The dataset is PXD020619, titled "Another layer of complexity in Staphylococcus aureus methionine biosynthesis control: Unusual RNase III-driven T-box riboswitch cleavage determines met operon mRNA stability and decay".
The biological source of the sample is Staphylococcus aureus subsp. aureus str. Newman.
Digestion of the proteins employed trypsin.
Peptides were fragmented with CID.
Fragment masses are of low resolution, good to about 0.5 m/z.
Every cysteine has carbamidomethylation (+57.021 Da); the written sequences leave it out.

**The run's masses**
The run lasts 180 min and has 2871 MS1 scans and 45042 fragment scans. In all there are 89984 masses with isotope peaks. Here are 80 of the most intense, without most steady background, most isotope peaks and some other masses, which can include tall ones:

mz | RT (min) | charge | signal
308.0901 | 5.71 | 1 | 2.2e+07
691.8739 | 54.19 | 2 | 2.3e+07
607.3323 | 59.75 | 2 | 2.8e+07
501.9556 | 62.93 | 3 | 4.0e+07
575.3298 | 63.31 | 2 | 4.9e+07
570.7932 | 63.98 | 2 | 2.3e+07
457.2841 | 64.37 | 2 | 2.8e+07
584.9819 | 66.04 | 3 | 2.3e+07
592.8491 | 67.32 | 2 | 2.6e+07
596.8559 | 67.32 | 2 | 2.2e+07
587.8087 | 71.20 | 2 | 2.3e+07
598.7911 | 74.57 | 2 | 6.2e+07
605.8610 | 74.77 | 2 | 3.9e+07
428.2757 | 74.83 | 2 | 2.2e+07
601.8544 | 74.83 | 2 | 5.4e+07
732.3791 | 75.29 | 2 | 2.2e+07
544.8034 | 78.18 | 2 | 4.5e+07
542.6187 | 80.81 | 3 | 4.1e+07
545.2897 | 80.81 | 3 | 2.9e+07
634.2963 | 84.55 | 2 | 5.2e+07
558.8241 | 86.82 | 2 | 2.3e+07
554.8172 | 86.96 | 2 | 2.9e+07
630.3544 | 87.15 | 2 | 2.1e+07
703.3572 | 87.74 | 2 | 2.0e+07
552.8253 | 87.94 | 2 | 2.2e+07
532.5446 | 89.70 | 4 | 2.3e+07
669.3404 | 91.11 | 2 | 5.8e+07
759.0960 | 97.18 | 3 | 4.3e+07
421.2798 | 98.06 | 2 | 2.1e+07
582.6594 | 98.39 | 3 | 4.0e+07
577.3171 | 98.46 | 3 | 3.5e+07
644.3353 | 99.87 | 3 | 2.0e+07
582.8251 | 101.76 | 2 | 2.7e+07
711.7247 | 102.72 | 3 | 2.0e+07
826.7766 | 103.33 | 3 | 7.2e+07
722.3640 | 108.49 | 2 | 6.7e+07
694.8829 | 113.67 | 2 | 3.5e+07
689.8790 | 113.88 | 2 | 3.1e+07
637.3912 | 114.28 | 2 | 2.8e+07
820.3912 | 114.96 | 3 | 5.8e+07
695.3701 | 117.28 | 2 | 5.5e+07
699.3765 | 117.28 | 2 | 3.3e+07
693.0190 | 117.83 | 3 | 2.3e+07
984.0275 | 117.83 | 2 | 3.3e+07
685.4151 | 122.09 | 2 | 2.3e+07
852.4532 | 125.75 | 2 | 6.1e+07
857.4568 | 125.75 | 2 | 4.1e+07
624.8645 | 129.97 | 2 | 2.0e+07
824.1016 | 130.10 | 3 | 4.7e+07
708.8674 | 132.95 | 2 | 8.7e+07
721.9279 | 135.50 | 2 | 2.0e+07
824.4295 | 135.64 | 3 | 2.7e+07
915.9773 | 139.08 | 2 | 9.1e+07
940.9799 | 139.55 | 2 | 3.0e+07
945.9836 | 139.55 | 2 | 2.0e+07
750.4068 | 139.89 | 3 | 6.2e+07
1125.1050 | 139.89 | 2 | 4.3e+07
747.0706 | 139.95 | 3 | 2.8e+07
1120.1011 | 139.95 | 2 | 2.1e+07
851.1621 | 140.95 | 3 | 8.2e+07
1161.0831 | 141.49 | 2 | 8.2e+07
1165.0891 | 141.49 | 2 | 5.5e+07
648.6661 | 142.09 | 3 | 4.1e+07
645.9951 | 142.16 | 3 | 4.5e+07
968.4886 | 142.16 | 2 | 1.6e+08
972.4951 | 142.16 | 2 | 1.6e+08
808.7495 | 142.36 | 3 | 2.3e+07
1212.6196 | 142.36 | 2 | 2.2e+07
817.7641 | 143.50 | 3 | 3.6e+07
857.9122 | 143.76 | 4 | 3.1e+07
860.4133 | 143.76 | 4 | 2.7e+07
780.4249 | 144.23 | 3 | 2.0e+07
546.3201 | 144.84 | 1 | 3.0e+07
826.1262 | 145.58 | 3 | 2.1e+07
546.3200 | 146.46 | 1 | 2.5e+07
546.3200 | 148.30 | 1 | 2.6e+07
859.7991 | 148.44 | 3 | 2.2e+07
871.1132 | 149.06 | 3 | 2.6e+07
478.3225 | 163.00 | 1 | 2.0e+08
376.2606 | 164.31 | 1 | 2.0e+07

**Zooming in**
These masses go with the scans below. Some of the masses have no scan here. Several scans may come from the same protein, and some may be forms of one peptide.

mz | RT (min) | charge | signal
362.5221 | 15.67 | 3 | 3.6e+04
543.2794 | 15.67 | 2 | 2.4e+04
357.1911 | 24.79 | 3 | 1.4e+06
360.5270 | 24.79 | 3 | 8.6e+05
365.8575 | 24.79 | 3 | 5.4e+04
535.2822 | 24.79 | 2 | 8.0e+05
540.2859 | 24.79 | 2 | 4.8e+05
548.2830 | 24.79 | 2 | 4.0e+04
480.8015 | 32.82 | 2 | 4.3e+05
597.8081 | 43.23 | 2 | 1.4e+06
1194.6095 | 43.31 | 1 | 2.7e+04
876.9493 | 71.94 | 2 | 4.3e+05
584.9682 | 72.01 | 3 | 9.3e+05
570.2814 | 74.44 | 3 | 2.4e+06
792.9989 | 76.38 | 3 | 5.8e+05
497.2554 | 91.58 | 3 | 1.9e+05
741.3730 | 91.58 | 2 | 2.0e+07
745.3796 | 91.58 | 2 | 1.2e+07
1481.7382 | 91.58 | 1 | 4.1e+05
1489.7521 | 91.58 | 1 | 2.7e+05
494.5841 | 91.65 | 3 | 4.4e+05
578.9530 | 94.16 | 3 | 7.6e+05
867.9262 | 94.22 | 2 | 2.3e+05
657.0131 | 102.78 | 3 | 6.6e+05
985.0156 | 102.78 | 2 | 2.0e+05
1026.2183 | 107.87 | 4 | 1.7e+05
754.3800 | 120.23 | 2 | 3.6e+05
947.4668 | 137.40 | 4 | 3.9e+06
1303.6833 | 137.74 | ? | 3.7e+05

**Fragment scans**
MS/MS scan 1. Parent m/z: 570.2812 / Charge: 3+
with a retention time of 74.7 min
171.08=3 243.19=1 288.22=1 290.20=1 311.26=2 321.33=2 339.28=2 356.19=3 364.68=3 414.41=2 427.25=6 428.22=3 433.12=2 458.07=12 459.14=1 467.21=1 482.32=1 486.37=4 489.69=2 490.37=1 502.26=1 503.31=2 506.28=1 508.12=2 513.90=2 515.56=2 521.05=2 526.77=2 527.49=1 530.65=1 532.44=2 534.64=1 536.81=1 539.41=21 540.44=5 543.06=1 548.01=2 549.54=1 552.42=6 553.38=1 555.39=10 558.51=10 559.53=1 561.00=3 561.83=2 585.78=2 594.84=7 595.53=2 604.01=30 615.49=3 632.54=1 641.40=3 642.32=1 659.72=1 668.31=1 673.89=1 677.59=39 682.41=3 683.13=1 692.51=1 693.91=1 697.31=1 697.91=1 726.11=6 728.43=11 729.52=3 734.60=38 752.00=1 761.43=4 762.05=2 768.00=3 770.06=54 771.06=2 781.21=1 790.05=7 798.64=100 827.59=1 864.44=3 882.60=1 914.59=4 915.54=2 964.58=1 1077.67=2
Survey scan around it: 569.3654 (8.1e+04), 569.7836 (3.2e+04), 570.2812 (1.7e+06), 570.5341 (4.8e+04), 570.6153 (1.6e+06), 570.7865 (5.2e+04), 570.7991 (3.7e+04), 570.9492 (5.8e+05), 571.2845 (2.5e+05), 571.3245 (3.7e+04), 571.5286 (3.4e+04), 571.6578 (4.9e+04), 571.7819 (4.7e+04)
Ions assigned: [(427.25, "y3+ +HDR"), (641.40, "y5+ +TL"), (321.33, "y5++"), (728.43, "y6+ +S"), (914.59, "y8+ +SV"), (458.07, "y8++"), (1077.67, "y9+ +Y"), (539.41, "y9++"), (604.01, "y10++ +E"), (677.59, "y11++ +F"), (734.60, "y12++ +N"), (770.06, "y13++ +A"), (798.64, "y14++ +G"), (171.08, "b2+ +LG"), (356.19, "b4+ +AN"), (768.00, "b14++"), (594.84, "y10-H2O++"), (486.37, "b5-NH3+"), (864.44, "b8-H2O+"), (642.32, "y5+ 13C"), (729.52, "y6+ 13C"), (915.54, "y8+ 13C")]
Candidate: LGANFEYSVSTLHDR - firm, 99%

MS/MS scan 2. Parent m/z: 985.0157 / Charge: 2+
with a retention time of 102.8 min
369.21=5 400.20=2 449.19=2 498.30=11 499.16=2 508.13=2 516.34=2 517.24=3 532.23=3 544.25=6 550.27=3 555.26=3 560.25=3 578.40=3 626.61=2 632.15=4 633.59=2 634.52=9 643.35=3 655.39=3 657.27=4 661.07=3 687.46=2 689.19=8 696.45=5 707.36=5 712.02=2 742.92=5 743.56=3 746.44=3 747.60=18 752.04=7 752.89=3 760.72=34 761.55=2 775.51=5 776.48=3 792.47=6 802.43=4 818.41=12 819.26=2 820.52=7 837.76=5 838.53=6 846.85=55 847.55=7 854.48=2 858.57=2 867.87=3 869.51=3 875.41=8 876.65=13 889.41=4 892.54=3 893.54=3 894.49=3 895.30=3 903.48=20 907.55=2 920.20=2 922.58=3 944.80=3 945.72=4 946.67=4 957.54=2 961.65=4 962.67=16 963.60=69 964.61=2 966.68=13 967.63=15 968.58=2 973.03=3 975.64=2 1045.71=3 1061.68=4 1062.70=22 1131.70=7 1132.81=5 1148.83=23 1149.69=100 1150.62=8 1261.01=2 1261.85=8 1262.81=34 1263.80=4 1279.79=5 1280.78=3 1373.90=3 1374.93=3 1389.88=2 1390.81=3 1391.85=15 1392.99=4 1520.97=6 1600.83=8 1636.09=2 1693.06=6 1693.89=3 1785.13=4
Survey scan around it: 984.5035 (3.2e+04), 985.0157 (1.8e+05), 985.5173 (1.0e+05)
Ions assigned: [(369.21, "y3+ +AIR(+10)"), (498.30, "y4+ +E"), (634.52, "y5+ +K(+8)"), (747.60, "y6+ +L"), (876.65, "y7+ +E"), (963.60, "y8+ +S"), (1062.70, "y9+ +V"), (1149.69, "y10+ +S"), (1262.81, "y11+ +I"), (1391.85, "y12+ +E"), (696.45, "y12++"), (1520.97, "y13+ +E"), (760.72, "y13++"), (818.41, "y14++ +D"), (846.85, "y15++ +G"), (903.48, "y16++ +L"), (449.19, "b4+"), (578.40, "b5+ +E"), (707.36, "b6+ +E"), (820.52, "b7+ +I"), (907.55, "b8+ +S"), (1600.83, "b14+"), (858.57, "y7-H2O+"), (946.67, "y8-NH3+"), (1045.71, "y9-NH3+"), (1131.70, "y10-H2O+"), (1373.90, "y12-H2O+"), (560.25, "b5-H2O+"), (802.43, "b7-H2O+"), (889.41, "b8-H2O+"), (550.27, "a5+"), (792.47, "a7+"), (499.16, "y4+ 13C"), (964.61, "y8+ 13C"), (1132.81, "y10-H2O+ 13C"), (1150.62, "y10+ 13C"), (1263.80, "y11+ 13C"), (1374.93, "y12-H2O+ 13C"), (1392.99, "y12+ 13C")]
Candidate: YLGDEEISVSELK(+8)EAIR(+10) - firm, 99%

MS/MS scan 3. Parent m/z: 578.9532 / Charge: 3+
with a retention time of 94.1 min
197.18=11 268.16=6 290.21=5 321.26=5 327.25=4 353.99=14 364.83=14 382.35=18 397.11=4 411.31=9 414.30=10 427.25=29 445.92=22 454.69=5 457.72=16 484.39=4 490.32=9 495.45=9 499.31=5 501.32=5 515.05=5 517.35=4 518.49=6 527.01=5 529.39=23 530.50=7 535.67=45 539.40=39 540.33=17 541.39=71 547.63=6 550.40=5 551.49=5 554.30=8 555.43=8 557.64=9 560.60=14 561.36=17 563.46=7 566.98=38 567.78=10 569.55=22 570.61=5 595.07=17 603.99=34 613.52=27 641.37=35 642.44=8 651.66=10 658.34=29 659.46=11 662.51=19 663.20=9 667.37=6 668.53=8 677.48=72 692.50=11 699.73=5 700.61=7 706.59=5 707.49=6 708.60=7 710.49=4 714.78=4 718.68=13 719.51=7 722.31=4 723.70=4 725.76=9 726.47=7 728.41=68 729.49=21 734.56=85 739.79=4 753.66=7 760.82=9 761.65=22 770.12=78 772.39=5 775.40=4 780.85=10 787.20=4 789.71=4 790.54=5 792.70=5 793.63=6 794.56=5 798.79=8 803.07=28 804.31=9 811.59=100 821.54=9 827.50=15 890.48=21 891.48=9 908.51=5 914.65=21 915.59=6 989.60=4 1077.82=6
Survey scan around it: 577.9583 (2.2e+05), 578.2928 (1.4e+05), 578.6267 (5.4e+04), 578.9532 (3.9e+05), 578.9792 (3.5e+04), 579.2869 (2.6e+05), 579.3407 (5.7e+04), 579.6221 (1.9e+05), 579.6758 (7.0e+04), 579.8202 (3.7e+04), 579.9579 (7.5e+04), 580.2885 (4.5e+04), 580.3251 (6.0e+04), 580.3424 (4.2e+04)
Against scan 1, the neutral mass is about 26.02 Da heavier. Recurring here: scan 1's y6+, y8+, y8++, y9++, y10++, y11++, y12++ and y13++. Shifted by that mass, divided by the ion's charge: scan 1's b2+ to 197.18, b4+ to 382.35, b14++ to 780.85.
Ions assigned: [(290.21, "y2+ +DR"), (427.25, "y3+ +H"), (540.33, "y4+ +L"), (641.37, "y5+ +T"), (321.26, "y5++"), (728.41, "y6+ +S"), (364.83, "y6++"), (827.50, "y7+ +V"), (414.30, "y7++"), (914.65, "y8+ +S"), (457.72, "y8++"), (539.40, "y9++ +Y"), (603.99, "y10++ +E"), (677.48, "y11++ +F"), (734.56, "y12++ +N"), (770.12, "y13++ +A"), (197.18, "b2+ +(+26)-LG"), (268.16, "b3+ +A"), (382.35, "b4+ +N"), (529.39, "b5+ +F"), (658.34, "b6+ +E"), (821.54, "b7+ +Y"), (411.31, "b7++"), (908.51, "b8+ +S"), (780.85, "b14++"), (710.49, "y6-H2O+"), (668.53, "y11-H2O++"), (890.48, "b8-H2O+"), (495.45, "b9-H2O++"), (445.92, "b8-H2O++ or y11-H2O+++"), (530.50, "b5+ 13C"), (642.44, "y5+ 13C"), (659.46, "b6+ 13C"), (729.49, "y6+ 13C"), (891.48, "b8-H2O+ 13C"), (915.59, "y8+ 13C")]
Candidate: (+26)-LGANFEYSVSTLHDR - good, 85%

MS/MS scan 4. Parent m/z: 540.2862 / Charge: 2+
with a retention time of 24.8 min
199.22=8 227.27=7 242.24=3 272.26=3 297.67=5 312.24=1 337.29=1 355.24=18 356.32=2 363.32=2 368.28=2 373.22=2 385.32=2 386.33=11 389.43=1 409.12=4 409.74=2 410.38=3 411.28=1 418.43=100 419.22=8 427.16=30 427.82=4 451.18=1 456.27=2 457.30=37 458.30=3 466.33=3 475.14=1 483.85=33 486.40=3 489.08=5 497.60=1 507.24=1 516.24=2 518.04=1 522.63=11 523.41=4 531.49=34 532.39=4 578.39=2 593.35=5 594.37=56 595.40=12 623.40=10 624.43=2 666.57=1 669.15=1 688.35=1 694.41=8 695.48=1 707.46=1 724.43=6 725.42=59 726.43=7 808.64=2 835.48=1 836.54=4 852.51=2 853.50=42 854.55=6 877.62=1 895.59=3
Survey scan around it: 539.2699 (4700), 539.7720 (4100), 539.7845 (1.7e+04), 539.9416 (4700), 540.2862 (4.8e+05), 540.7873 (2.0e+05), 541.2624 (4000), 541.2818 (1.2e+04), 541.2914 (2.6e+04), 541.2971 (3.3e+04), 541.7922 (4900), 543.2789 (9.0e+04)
Ions assigned: [(272.26, "y2+ +SR(+10)"), (386.33, "y3+ +N"), (457.30, "y4+ +A"), (594.37, "y5+ +H"), (297.67, "y5++"), (725.42, "y6+ +M"), (363.32, "y6++"), (853.50, "y7+ +Q"), (427.16, "y7++"), (483.85, "y8++ +L"), (227.27, "b2+ +LL"), (355.24, "b3+ +Q"), (486.40, "b4+ +M"), (623.40, "b5+ +H"), (694.41, "b6+ +A"), (895.59, "b8+ +NS"), (418.43, "y7-H2O++"), (199.22, "a2+"), (531.49, "p-H2O++"), (356.32, "b3+ 13C"), (595.40, "y5+ 13C"), (624.43, "b5+ 13C"), (695.48, "b6+ 13C"), (726.43, "y6+ 13C"), (854.55, "y7+ 13C")]
Candidate: LLQMHANSR(+10) - firm, 99%

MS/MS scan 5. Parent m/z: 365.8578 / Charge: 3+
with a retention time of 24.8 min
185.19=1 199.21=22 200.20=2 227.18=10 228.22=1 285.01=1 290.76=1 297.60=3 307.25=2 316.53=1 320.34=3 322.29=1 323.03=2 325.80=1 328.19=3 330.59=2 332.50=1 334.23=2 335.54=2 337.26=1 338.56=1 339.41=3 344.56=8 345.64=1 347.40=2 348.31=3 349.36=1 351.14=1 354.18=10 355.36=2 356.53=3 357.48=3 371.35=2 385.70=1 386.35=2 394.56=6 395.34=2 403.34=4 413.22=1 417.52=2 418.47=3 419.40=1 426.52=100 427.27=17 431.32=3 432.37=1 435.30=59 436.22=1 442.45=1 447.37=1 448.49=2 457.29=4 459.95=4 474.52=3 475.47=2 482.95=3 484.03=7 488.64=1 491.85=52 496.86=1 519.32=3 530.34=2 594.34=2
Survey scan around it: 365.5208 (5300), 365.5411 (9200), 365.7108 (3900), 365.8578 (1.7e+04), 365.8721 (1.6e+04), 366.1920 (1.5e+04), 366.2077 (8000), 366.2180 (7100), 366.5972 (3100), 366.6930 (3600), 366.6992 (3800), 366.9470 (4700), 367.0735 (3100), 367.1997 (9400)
Against scan 4, the neutral mass is about 15.99 Da heavier. Shared peaks include that scan's b2+, y3+ and y4+. Shifted by that mass, divided by the ion's charge: that scan's y7++ to 435.30, y8++ to 491.85.
Ions assigned: [(386.35, "y3+ +NSR(+10)"), (457.29, "y4+ +A"), (435.30, "y7++ +QM(ox)H"), (491.85, "y8++ +L"), (227.18, "b2+ +LL"), (320.34, "b5++ +QM(ox)H"), (199.21, "a2+")]
Candidate: LLQM(ox)HANSR(+10) - firm, 99%

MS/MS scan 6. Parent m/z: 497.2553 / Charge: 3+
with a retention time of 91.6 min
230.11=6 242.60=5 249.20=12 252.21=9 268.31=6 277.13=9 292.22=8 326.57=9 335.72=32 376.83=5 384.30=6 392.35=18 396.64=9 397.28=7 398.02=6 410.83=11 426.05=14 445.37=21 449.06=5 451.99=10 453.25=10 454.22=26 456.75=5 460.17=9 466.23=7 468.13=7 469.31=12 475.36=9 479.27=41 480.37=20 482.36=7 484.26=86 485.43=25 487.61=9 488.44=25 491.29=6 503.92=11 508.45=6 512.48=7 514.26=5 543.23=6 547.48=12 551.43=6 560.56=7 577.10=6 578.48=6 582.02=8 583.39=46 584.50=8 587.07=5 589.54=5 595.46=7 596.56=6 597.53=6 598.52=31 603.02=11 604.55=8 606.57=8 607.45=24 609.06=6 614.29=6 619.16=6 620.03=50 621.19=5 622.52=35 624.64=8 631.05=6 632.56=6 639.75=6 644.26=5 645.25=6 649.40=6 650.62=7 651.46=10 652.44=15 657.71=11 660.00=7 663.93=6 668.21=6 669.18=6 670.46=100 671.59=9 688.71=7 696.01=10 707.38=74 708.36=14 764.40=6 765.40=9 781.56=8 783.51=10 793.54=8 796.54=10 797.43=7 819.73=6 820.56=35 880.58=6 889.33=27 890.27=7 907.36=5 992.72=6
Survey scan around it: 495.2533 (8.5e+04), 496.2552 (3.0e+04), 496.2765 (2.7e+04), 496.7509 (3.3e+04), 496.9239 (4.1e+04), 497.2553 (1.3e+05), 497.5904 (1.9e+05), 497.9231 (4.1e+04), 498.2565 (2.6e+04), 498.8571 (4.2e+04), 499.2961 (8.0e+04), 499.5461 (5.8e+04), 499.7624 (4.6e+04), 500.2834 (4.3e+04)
Compared with scan 2, the neutral mass is about 479.27 Da lighter. Shared peaks include that scan's b6+, b7+ and b8+. Shifted by that mass: scan 2's y6+ to 268.31 (y2+ here), y7+ to 397.28 (y3+ here), y8+ to 484.26 (y4+ here), y9+ to 583.39 (y5+ here), y10+ to 670.46 (y6+ here).
Ions assigned: [(268.31, "y2+ +LK(+8)"), (397.28, "y3+ +E"), (484.26, "y4+ +S"), (583.39, "y5+ +V"), (292.22, "y5++"), (670.46, "y6+ +S"), (335.72, "y6++"), (783.51, "y7+ +I"), (392.35, "y7++"), (607.45, "y11++"), (663.93, "y12++ +L"), (277.13, "b2+ +YL"), (707.38, "b6+"), (820.56, "b7+ +I"), (410.83, "b7++"), (907.36, "b8+ +S"), (454.22, "b8++"), (503.92, "b9++ +V"), (547.48, "b10++ +S"), (652.44, "y6-H2O+"), (598.52, "y11-H2O++"), (445.37, "b8-H2O++"), (603.02, "b11-H2O++"), (249.20, "a2+"), (485.43, "y4+ 13C"), (584.50, "y5+ 13C"), (671.59, "y6+ 13C"), (708.36, "b6+ 13C")]
Candidate: YLGDEEISVSELK(+8) - firm, 99%

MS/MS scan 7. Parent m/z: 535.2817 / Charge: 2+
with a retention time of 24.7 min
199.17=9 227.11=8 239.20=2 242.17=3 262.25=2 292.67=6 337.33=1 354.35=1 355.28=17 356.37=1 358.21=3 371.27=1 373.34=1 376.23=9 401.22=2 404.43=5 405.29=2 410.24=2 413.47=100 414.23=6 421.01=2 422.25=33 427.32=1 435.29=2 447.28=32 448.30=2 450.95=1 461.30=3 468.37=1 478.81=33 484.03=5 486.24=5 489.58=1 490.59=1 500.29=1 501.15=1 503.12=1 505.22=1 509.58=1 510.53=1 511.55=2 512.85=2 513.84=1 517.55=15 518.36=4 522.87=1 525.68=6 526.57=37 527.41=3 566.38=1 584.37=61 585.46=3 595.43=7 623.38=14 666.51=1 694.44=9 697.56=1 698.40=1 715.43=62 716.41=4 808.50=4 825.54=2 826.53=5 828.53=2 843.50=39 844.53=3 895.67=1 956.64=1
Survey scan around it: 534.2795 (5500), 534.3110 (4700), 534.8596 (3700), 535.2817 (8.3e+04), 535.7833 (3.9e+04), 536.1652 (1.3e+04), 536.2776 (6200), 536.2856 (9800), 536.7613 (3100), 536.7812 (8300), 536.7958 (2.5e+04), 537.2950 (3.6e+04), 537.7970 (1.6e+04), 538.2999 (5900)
Compared with scan 4, this peptide measures about 10.01 Da lighter. The peaks in common include that scan's b2+, b3+, b4+, b5+ and b6+. Shifted by that mass, divided by the ion's charge: that scan's y3+ to 376.23, y4+ to 447.28, y5+ to 584.37, y5++ to 292.67, y6+ to 715.43.
Ions assigned: [(376.23, "y3+ +NSR"), (447.28, "y4+ +A"), (584.37, "y5+ +H"), (292.67, "y5++"), (715.43, "y6+ +M"), (843.50, "y7+ +Q"), (422.25, "y7++"), (478.81, "y8++ +L"), (227.11, "b2+ +LL"), (355.28, "b3+ +Q"), (486.24, "b4+ +M"), (623.38, "b5+ +H"), (694.44, "b6+ +A"), (808.50, "b7+ +N"), (826.53, "y7-NH3+"), (413.47, "y7-H2O++"), (199.17, "a2+"), (595.43, "a5+"), (526.57, "p-H2O++"), (356.37, "b3+ 13C"), (448.30, "y4+ 13C"), (585.46, "y5+ 13C"), (716.41, "y6+ 13C"), (844.53, "y7+ 13C")]
Candidate: LLQMHANSR - firm, 99%

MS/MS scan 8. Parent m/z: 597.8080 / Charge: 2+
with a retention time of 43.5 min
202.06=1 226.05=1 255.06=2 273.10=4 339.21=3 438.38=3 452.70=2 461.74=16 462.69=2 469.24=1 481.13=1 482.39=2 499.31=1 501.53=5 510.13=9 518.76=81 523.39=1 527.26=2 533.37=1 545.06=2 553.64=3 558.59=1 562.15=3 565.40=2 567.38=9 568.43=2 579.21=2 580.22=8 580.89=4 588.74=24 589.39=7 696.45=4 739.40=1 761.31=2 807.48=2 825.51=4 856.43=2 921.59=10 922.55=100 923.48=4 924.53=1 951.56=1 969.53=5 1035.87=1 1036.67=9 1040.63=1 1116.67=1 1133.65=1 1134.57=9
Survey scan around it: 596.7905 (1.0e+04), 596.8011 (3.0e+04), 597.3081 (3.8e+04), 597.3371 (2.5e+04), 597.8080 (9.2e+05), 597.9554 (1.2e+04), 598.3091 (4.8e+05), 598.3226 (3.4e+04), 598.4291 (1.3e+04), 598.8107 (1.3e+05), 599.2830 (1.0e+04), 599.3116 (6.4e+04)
Ions assigned: [(339.21, "y3+ +IAK(+8)"), (438.38, "y4+ +V"), (567.38, "y5+ +E"), (696.45, "y6+ +E"), (825.51, "y7+ +E"), (922.55, "y8+ +P"), (461.74, "y8++"), (1036.67, "y9+ +N"), (518.76, "y9++"), (273.10, "b3+ +ASN"), (499.31, "b5+ +PE"), (856.43, "b8+ +EEV"), (969.53, "b9+ +I"), (255.06, "b3-H2O+"), (588.74, "p-H2O++"), (568.43, "y5+ 13C"), (923.48, "y8+ 13C")]
Candidate: ASNPEEEVIAK(+8) - firm, 99%

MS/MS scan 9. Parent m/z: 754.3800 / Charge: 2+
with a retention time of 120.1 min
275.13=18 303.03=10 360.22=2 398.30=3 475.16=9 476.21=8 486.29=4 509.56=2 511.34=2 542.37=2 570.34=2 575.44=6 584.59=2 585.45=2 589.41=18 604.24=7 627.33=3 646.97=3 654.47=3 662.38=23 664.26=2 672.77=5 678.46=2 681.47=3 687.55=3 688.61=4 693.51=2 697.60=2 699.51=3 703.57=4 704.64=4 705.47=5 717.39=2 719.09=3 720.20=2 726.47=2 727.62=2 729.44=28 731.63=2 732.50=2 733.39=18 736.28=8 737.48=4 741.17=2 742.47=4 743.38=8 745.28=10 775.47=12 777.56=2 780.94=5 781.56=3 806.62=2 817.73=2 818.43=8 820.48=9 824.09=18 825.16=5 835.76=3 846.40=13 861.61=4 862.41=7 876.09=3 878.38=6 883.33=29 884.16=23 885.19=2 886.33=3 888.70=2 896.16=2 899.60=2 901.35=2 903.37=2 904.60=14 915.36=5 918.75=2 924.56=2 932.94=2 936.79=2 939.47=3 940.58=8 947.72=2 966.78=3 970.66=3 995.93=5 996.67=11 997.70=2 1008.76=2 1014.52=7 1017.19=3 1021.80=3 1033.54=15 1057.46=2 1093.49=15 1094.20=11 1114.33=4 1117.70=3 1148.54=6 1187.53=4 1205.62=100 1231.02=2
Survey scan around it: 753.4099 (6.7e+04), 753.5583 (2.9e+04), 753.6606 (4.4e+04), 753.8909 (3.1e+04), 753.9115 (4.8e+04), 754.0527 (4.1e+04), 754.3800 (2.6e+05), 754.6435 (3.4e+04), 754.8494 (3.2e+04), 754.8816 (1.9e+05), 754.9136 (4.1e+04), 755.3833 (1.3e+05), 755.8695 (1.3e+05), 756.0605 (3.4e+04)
Ions assigned: [(575.44, "y5+"), (662.38, "y6+ +S"), (775.47, "y7+ +I"), (904.60, "y8+ +E"), (1033.54, "y9+ +E"), (1148.54, "y10+ +D"), (1205.62, "y11+ +G"), (303.03, "b2+ +(+26)-YL"), (360.22, "b3+ +G"), (475.16, "b4+ +D"), (604.24, "b5+ +E"), (733.39, "b6+ +E"), (846.40, "b7+ +I"), (915.36, "b8-H2O+"), (1014.52, "b9-H2O+"), (275.13, "a2+"), (818.43, "a7+"), (745.28, "p-H2O++")]
Candidate: (+26)-YLGDEEISVSELK - fair, 80%

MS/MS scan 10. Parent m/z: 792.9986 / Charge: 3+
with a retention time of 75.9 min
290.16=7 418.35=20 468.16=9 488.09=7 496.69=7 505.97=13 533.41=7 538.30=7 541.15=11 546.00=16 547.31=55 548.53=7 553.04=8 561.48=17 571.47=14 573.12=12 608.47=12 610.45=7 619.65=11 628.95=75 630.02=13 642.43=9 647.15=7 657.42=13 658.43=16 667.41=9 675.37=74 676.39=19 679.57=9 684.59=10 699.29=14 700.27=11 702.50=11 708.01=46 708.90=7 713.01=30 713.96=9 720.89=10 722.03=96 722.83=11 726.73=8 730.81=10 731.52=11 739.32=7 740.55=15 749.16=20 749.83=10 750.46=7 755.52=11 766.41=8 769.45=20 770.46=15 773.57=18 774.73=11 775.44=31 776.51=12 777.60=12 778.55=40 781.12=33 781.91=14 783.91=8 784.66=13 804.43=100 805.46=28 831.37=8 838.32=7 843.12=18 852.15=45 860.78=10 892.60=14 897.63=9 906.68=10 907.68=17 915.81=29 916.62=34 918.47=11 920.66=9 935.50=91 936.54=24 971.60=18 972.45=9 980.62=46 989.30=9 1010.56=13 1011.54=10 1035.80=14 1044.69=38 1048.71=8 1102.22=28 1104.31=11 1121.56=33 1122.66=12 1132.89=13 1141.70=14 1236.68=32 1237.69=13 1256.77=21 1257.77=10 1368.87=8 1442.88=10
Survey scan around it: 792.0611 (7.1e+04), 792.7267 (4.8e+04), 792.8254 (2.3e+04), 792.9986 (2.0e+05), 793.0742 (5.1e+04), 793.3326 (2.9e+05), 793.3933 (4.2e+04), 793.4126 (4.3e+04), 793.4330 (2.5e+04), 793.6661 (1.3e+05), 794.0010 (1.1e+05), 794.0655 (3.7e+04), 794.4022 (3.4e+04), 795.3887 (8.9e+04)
Ions assigned: [(290.16, "y2+ +DR"), (418.35, "y3+ +Q"), (547.31, "y4+ +E"), (675.37, "y5+ +Q"), (804.43, "y6+ +E"), (935.50, "y7+ +M"), (1121.56, "y8+ +W"), (561.48, "y8++"), (1236.68, "y9+ +D"), (684.59, "y10++ +M"), (920.66, "y15++"), (989.30, "y16++ +H"), (1104.31, "y18++ +ET"), (1132.89, "y19++ +G"), (538.30, "b5+"), (667.41, "b6+ +E"), (1010.56, "b10+"), (505.97, "b10++"), (1141.70, "b11+ +M"), (571.47, "b11++"), (628.95, "b12++ +D"), (722.03, "b13++ +W"), (852.15, "b15++ +ME"), (980.62, "b17++ +QE"), (1044.69, "b18++ +Q"), (1102.22, "b19++ +D"), (657.42, "y5-H2O+"), (918.47, "y7-NH3+"), (739.32, "y11-H2O++"), (713.01, "b13-H2O++"), (778.55, "b14-H2O++"), (843.12, "b15-H2O++"), (971.60, "b17-H2O++"), (676.39, "y5+ 13C"), (805.46, "y6+ 13C"), (936.54, "y7+ 13C"), (1011.54, "b10+ 13C"), (1122.66, "y8+ 13C"), (1237.69, "y9+ 13C")]
Candidate: IGETHEGASQMDWMEQEQDR - firm, 99%

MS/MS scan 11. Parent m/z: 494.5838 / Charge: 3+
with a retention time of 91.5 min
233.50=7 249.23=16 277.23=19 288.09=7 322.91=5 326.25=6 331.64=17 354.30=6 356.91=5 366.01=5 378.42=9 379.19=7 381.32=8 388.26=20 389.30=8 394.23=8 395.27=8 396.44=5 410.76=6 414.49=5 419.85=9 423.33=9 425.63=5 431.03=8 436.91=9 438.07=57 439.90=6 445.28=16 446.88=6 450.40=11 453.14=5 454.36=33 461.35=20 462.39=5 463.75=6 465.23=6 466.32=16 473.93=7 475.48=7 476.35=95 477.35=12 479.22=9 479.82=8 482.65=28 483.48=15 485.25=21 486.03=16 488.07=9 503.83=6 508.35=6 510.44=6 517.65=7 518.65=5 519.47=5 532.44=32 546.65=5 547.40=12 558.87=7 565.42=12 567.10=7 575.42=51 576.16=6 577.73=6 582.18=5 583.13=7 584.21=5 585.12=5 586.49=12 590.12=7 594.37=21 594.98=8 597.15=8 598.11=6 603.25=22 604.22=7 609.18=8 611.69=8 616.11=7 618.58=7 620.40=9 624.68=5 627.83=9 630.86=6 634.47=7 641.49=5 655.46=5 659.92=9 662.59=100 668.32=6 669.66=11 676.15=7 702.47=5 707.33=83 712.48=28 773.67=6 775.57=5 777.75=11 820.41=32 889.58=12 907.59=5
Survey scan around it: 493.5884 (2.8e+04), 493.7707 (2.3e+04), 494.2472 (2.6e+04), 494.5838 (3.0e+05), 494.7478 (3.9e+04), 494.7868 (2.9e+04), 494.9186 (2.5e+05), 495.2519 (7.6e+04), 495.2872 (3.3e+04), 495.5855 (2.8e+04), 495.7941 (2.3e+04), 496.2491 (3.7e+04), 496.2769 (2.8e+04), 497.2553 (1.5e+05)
Compared with scan 6, the neutral mass is about 8.01 Da lighter. The peaks in common include scan 6's b2+, b6+, b7+, b8++ and b10++. Shifted by that mass, divided by the ion's charge: scan 6's y4+ to 476.35, y5+ to 575.42, y6+ to 662.59, y6++ to 331.64, y7+ to 775.57.
Ions assigned: [(476.35, "y4+"), (575.42, "y5+ +V"), (662.59, "y6+ +S"), (331.64, "y6++"), (775.57, "y7+ +I"), (388.26, "y7++"), (277.23, "b2+ +YL"), (707.33, "b6+"), (820.41, "b7+ +I"), (454.36, "b8++ +S"), (547.40, "b10++ +VS"), (445.28, "b8-H2O++"), (249.23, "a2+"), (477.35, "y4+ 13C")]
Candidate: YLGDEEISVSELK - firm, 99%

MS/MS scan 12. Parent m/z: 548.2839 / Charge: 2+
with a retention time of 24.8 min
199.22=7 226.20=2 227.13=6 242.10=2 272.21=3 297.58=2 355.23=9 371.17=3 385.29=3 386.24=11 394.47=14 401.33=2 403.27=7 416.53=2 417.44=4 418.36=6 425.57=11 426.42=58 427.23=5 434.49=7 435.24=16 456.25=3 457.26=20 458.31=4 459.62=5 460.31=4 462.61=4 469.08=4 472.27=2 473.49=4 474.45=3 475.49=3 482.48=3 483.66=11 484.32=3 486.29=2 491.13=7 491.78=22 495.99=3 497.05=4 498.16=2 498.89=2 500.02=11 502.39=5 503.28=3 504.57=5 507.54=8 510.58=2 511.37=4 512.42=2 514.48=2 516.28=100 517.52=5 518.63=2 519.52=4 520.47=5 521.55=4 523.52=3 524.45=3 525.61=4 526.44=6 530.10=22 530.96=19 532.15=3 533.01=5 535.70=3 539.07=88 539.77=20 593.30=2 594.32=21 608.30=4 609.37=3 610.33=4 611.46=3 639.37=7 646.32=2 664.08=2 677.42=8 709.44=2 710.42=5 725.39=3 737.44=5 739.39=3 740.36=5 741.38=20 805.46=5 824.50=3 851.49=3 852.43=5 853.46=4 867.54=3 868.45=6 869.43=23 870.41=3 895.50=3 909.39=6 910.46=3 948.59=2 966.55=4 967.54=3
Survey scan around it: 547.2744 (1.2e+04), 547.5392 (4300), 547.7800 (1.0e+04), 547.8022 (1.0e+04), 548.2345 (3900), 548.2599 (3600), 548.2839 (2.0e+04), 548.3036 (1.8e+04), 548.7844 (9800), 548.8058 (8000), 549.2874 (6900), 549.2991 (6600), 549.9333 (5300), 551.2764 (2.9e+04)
Same neutral mass as scan 5, in a different charge state and at about the same time. Shared peaks include scan 5's b2+, y3+, y4+, y7++ and y8++.
Ions assigned: [(272.21, "y2+ +SR(+10)"), (386.24, "y3+ +N"), (457.26, "y4+ +A"), (594.32, "y5+ +H"), (741.38, "y6+ +M(ox)"), (869.43, "y7+ +Q"), (435.24, "y7++"), (491.78, "y8++ +L"), (227.13, "b2+ +LL"), (355.23, "b3+ +Q"), (502.39, "b4+ +M(ox)"), (639.37, "b5+ +H"), (710.42, "b6+ +A"), (824.50, "b7+ +N"), (852.43, "y7-NH3+"), (426.42, "y7-H2O++"), (484.32, "b4-H2O+"), (199.22, "a2+"), (539.07, "p-H2O++"), (458.31, "y4+ 13C"), (870.41, "y7+ 13C")]
Candidate: LLQM(ox)HANSR(+10) - firm, 99%

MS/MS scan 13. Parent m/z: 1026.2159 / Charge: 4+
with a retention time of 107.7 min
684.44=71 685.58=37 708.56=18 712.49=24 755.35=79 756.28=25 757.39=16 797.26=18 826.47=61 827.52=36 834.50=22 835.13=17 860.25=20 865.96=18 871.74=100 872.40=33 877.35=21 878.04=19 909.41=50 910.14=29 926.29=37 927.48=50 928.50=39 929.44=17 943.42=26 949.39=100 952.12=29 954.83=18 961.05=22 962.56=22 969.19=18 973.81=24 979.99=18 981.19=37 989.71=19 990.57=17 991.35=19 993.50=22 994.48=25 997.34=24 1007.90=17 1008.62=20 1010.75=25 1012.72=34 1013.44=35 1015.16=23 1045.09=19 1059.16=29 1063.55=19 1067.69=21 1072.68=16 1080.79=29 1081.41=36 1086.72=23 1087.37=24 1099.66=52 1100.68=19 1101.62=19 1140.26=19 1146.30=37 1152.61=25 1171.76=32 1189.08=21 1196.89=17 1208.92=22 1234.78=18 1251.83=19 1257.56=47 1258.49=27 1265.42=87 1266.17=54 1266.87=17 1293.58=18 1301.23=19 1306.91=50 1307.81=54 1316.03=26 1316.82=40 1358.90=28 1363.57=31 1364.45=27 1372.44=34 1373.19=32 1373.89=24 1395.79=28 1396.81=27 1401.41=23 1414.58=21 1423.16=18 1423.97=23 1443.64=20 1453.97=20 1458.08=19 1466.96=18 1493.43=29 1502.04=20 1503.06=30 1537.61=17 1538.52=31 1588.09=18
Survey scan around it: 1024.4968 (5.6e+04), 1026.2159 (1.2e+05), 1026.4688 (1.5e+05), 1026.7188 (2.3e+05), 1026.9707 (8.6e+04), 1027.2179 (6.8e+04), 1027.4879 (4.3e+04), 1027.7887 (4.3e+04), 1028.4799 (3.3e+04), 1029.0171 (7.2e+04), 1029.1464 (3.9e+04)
Ions assigned: [(684.44, "y5+"), (755.35, "y6+ +A"), (826.47, "y7+ +A"), (927.48, "y8+ +T"), (1099.66, "y10+ +AT"), (1007.90, "y19++"), (1443.64, "b13+"), (981.19, "b17++"), (1045.09, "b18++ +Q"), (1316.03, "b23++"), (1466.96, "b26++ +ITS"), (1152.61, "y11-H2O+"), (993.50, "b10-H2O+"), (994.48, "b10-NH3+"), (949.39, "y25+++ or b25+++"), (1257.56, "y12+ or b12+"), (1423.16, "b25++ or y25++"), (685.58, "y5+ 13C"), (756.28, "y6+ 13C"), (827.52, "y7+ 13C"), (1100.68, "y10+ 13C")]
Candidate: IGETHEGASQ(deam)MDWMEQEQDRGITITSAATTAAWEGHR - tentative, 45% or IGETHEGASQMDWMEQ(deam)EQDRGITITSAATTAAWEGHR - speculative, 15% or IGETHEGASQMDWMEQEQ(deam)DRGITITSAATTAAWEGHR - speculative, 15% or IGETHEGASQMDWMEQEQDRGITITSAATTAAWEGHR as its M+1 isotope - speculative, 5%

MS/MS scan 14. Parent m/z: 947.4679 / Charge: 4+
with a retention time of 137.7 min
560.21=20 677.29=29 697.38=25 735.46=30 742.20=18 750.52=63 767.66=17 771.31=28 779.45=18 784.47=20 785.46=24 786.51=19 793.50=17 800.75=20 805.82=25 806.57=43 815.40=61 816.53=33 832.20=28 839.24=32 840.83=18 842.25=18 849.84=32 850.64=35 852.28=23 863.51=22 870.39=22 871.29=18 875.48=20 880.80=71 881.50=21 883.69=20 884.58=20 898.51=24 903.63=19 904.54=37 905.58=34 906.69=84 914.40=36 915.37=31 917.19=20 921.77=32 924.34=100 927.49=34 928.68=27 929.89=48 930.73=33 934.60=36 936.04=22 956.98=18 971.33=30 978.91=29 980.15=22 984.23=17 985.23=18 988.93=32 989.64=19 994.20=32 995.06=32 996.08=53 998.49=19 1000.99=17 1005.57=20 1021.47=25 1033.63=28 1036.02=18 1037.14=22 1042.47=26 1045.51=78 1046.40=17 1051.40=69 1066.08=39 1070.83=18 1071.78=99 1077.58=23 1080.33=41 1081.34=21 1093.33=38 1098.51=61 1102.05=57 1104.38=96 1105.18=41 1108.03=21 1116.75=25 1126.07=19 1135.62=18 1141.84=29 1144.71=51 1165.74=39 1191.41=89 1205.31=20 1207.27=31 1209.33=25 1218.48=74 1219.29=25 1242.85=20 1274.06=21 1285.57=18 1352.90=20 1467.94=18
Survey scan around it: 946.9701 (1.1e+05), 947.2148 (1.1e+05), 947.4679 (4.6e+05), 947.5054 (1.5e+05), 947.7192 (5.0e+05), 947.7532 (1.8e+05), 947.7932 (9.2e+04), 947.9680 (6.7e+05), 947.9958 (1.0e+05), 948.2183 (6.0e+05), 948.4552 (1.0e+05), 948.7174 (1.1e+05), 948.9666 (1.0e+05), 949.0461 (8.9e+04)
Ions assigned: [(1352.90, "y12+"), (988.93, "y17++"), (1045.51, "y18++ +L"), (1102.05, "y19++ +I"), (793.50, "b15++"), (849.84, "b16++ +I"), (906.69, "b17++ +L"), (971.33, "b18++ +E"), (1080.33, "b20++ +SM"), (1144.71, "b21++ +E"), (1218.48, "b22++ +F")]
Candidate: DTGTGDTLCGEK(+8)NDIILESMEFPEPVIHLSVEPK(+8) - fair, 65%

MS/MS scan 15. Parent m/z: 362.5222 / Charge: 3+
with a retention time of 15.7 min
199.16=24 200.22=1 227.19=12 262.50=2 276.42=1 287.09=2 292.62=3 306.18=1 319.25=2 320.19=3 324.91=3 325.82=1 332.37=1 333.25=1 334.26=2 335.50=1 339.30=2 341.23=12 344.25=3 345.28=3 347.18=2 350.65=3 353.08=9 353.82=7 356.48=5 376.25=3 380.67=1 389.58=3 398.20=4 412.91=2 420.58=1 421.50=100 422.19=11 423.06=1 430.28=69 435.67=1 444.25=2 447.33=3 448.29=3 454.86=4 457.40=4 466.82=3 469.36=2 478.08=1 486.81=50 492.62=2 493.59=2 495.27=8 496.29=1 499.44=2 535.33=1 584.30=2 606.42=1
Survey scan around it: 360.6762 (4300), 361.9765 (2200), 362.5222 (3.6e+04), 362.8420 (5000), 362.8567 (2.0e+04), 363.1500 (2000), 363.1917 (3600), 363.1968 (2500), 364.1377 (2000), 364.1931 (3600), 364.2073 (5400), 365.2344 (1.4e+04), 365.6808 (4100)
Against scan 5, this peptide measures about 10.01 Da lighter. Recurring here: scan 5's b2+ and b5++. Shifted by that mass, divided by the ion's charge: scan 5's y3+ to 376.25, y7++ to 430.28, y8++ to 486.81.
Ions assigned: [(376.25, "y3+ +NSR"), (584.30, "y5+ +HA"), (430.28, "y7++ +QM(ox)"), (486.81, "y8++ +L"), (227.19, "b2+ +LL"), (320.19, "b5++ +QM(ox)H"), (412.91, "b7++ +AN"), (421.50, "y7-H2O++"), (199.16, "a2+")]
Candidate: LLQM(ox)HANSR - firm, 98%

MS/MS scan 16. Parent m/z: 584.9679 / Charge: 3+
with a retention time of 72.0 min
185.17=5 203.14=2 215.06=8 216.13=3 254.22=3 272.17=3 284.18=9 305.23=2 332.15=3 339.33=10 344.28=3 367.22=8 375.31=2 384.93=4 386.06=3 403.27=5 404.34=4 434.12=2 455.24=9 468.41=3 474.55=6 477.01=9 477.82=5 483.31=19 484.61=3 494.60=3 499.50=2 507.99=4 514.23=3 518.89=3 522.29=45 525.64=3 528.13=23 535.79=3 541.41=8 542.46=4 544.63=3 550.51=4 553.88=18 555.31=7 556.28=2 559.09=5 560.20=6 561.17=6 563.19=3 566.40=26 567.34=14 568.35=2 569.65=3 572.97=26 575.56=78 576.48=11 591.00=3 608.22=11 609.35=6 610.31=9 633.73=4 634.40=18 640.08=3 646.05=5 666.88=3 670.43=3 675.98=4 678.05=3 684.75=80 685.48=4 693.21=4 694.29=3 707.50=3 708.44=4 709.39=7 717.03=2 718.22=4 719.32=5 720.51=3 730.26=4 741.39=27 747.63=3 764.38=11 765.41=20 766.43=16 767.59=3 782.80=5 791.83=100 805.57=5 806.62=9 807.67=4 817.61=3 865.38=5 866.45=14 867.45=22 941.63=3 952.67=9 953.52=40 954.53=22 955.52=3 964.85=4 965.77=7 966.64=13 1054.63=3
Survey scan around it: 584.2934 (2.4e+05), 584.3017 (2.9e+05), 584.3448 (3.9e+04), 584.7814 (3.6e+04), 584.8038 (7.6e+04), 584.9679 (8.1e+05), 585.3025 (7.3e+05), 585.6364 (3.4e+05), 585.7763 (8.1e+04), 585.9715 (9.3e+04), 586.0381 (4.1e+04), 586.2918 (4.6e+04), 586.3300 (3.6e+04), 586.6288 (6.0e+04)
Ions assigned: [(185.17, "y1+ +R(+10)"), (765.41, "y6+"), (634.40, "y12++"), (684.75, "y13++ +T"), (741.39, "y14++ +I"), (791.83, "y15++ +T"), (272.17, "b3+ +GIT")]
Candidate: GITITSAATTAAWEGHR(+10) - firm, 99%

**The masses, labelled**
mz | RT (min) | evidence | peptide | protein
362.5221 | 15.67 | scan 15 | LLQM(ox)HANSR | fusA
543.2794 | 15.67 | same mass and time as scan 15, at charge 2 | LLQM(ox)HANSR | fusA
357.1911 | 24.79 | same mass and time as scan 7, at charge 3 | LLQMHANSR | fusA
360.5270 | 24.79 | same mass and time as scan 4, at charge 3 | LLQMHANSR(+10) | fusA
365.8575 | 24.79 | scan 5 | LLQM(ox)HANSR(+10) | fusA
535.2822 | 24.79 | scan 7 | LLQMHANSR | fusA
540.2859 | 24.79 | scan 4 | LLQMHANSR(+10) | fusA
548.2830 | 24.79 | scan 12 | LLQM(ox)HANSR(+10) | fusA
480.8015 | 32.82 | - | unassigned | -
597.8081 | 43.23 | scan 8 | ASNPEEEVIAK(+8) | fusA
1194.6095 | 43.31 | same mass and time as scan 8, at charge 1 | ASNPEEEVIAK(+8) | fusA
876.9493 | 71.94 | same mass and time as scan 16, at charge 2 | GITITSAATTAAWEGHR(+10) | fusA
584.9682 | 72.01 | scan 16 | GITITSAATTAAWEGHR(+10) | fusA
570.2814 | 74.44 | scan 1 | LGANFEYSVSTLHDR | fusA
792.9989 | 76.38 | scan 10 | IGETHEGASQMDWMEQEQDR | fusA
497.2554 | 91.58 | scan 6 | YLGDEEISVSELK(+8) | fusA
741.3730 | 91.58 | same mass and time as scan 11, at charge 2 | YLGDEEISVSELK | fusA
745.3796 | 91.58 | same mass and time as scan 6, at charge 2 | YLGDEEISVSELK(+8) | fusA
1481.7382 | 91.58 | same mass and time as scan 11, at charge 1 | YLGDEEISVSELK | fusA
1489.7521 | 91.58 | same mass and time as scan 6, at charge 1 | YLGDEEISVSELK(+8) | fusA
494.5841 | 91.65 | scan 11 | YLGDEEISVSELK | fusA
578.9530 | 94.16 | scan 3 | (+26)-LGANFEYSVSTLHDR | fusA
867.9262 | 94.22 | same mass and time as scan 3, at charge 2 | (+26)-LGANFEYSVSTLHDR | fusA
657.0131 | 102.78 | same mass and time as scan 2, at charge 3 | YLGDEEISVSELK(+8)EAIR(+10) | fusA
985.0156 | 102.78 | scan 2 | YLGDEEISVSELK(+8)EAIR(+10) | fusA
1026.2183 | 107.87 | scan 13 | IGETHEGASQ(deam)MDWMEQEQDRGITITSAATTAAWEGHR (modification uncertain) | fusA
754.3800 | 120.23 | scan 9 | (+26)-YLGDEEISVSELK (uncertain) | fusA, if the peptide is right
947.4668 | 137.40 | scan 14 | DTGTGDTLCGEK(+8)NDIILESMEFPEPVIHLSVEPK(+8) (uncertain) | fusA, if the peptide is right
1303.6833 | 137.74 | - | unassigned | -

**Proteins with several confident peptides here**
- Scans 1, 2, 3, 4, 5, 6, 7, 8, 10, 11, 12, 13, 15 and 16: 8 peptides of Elongation factor G (fusA, P68790). These scans cover residues 40-76, 140-154, 229-245, 292-302 and 355-363 of its 693 residues. Scans 9 and 14 may belong here too.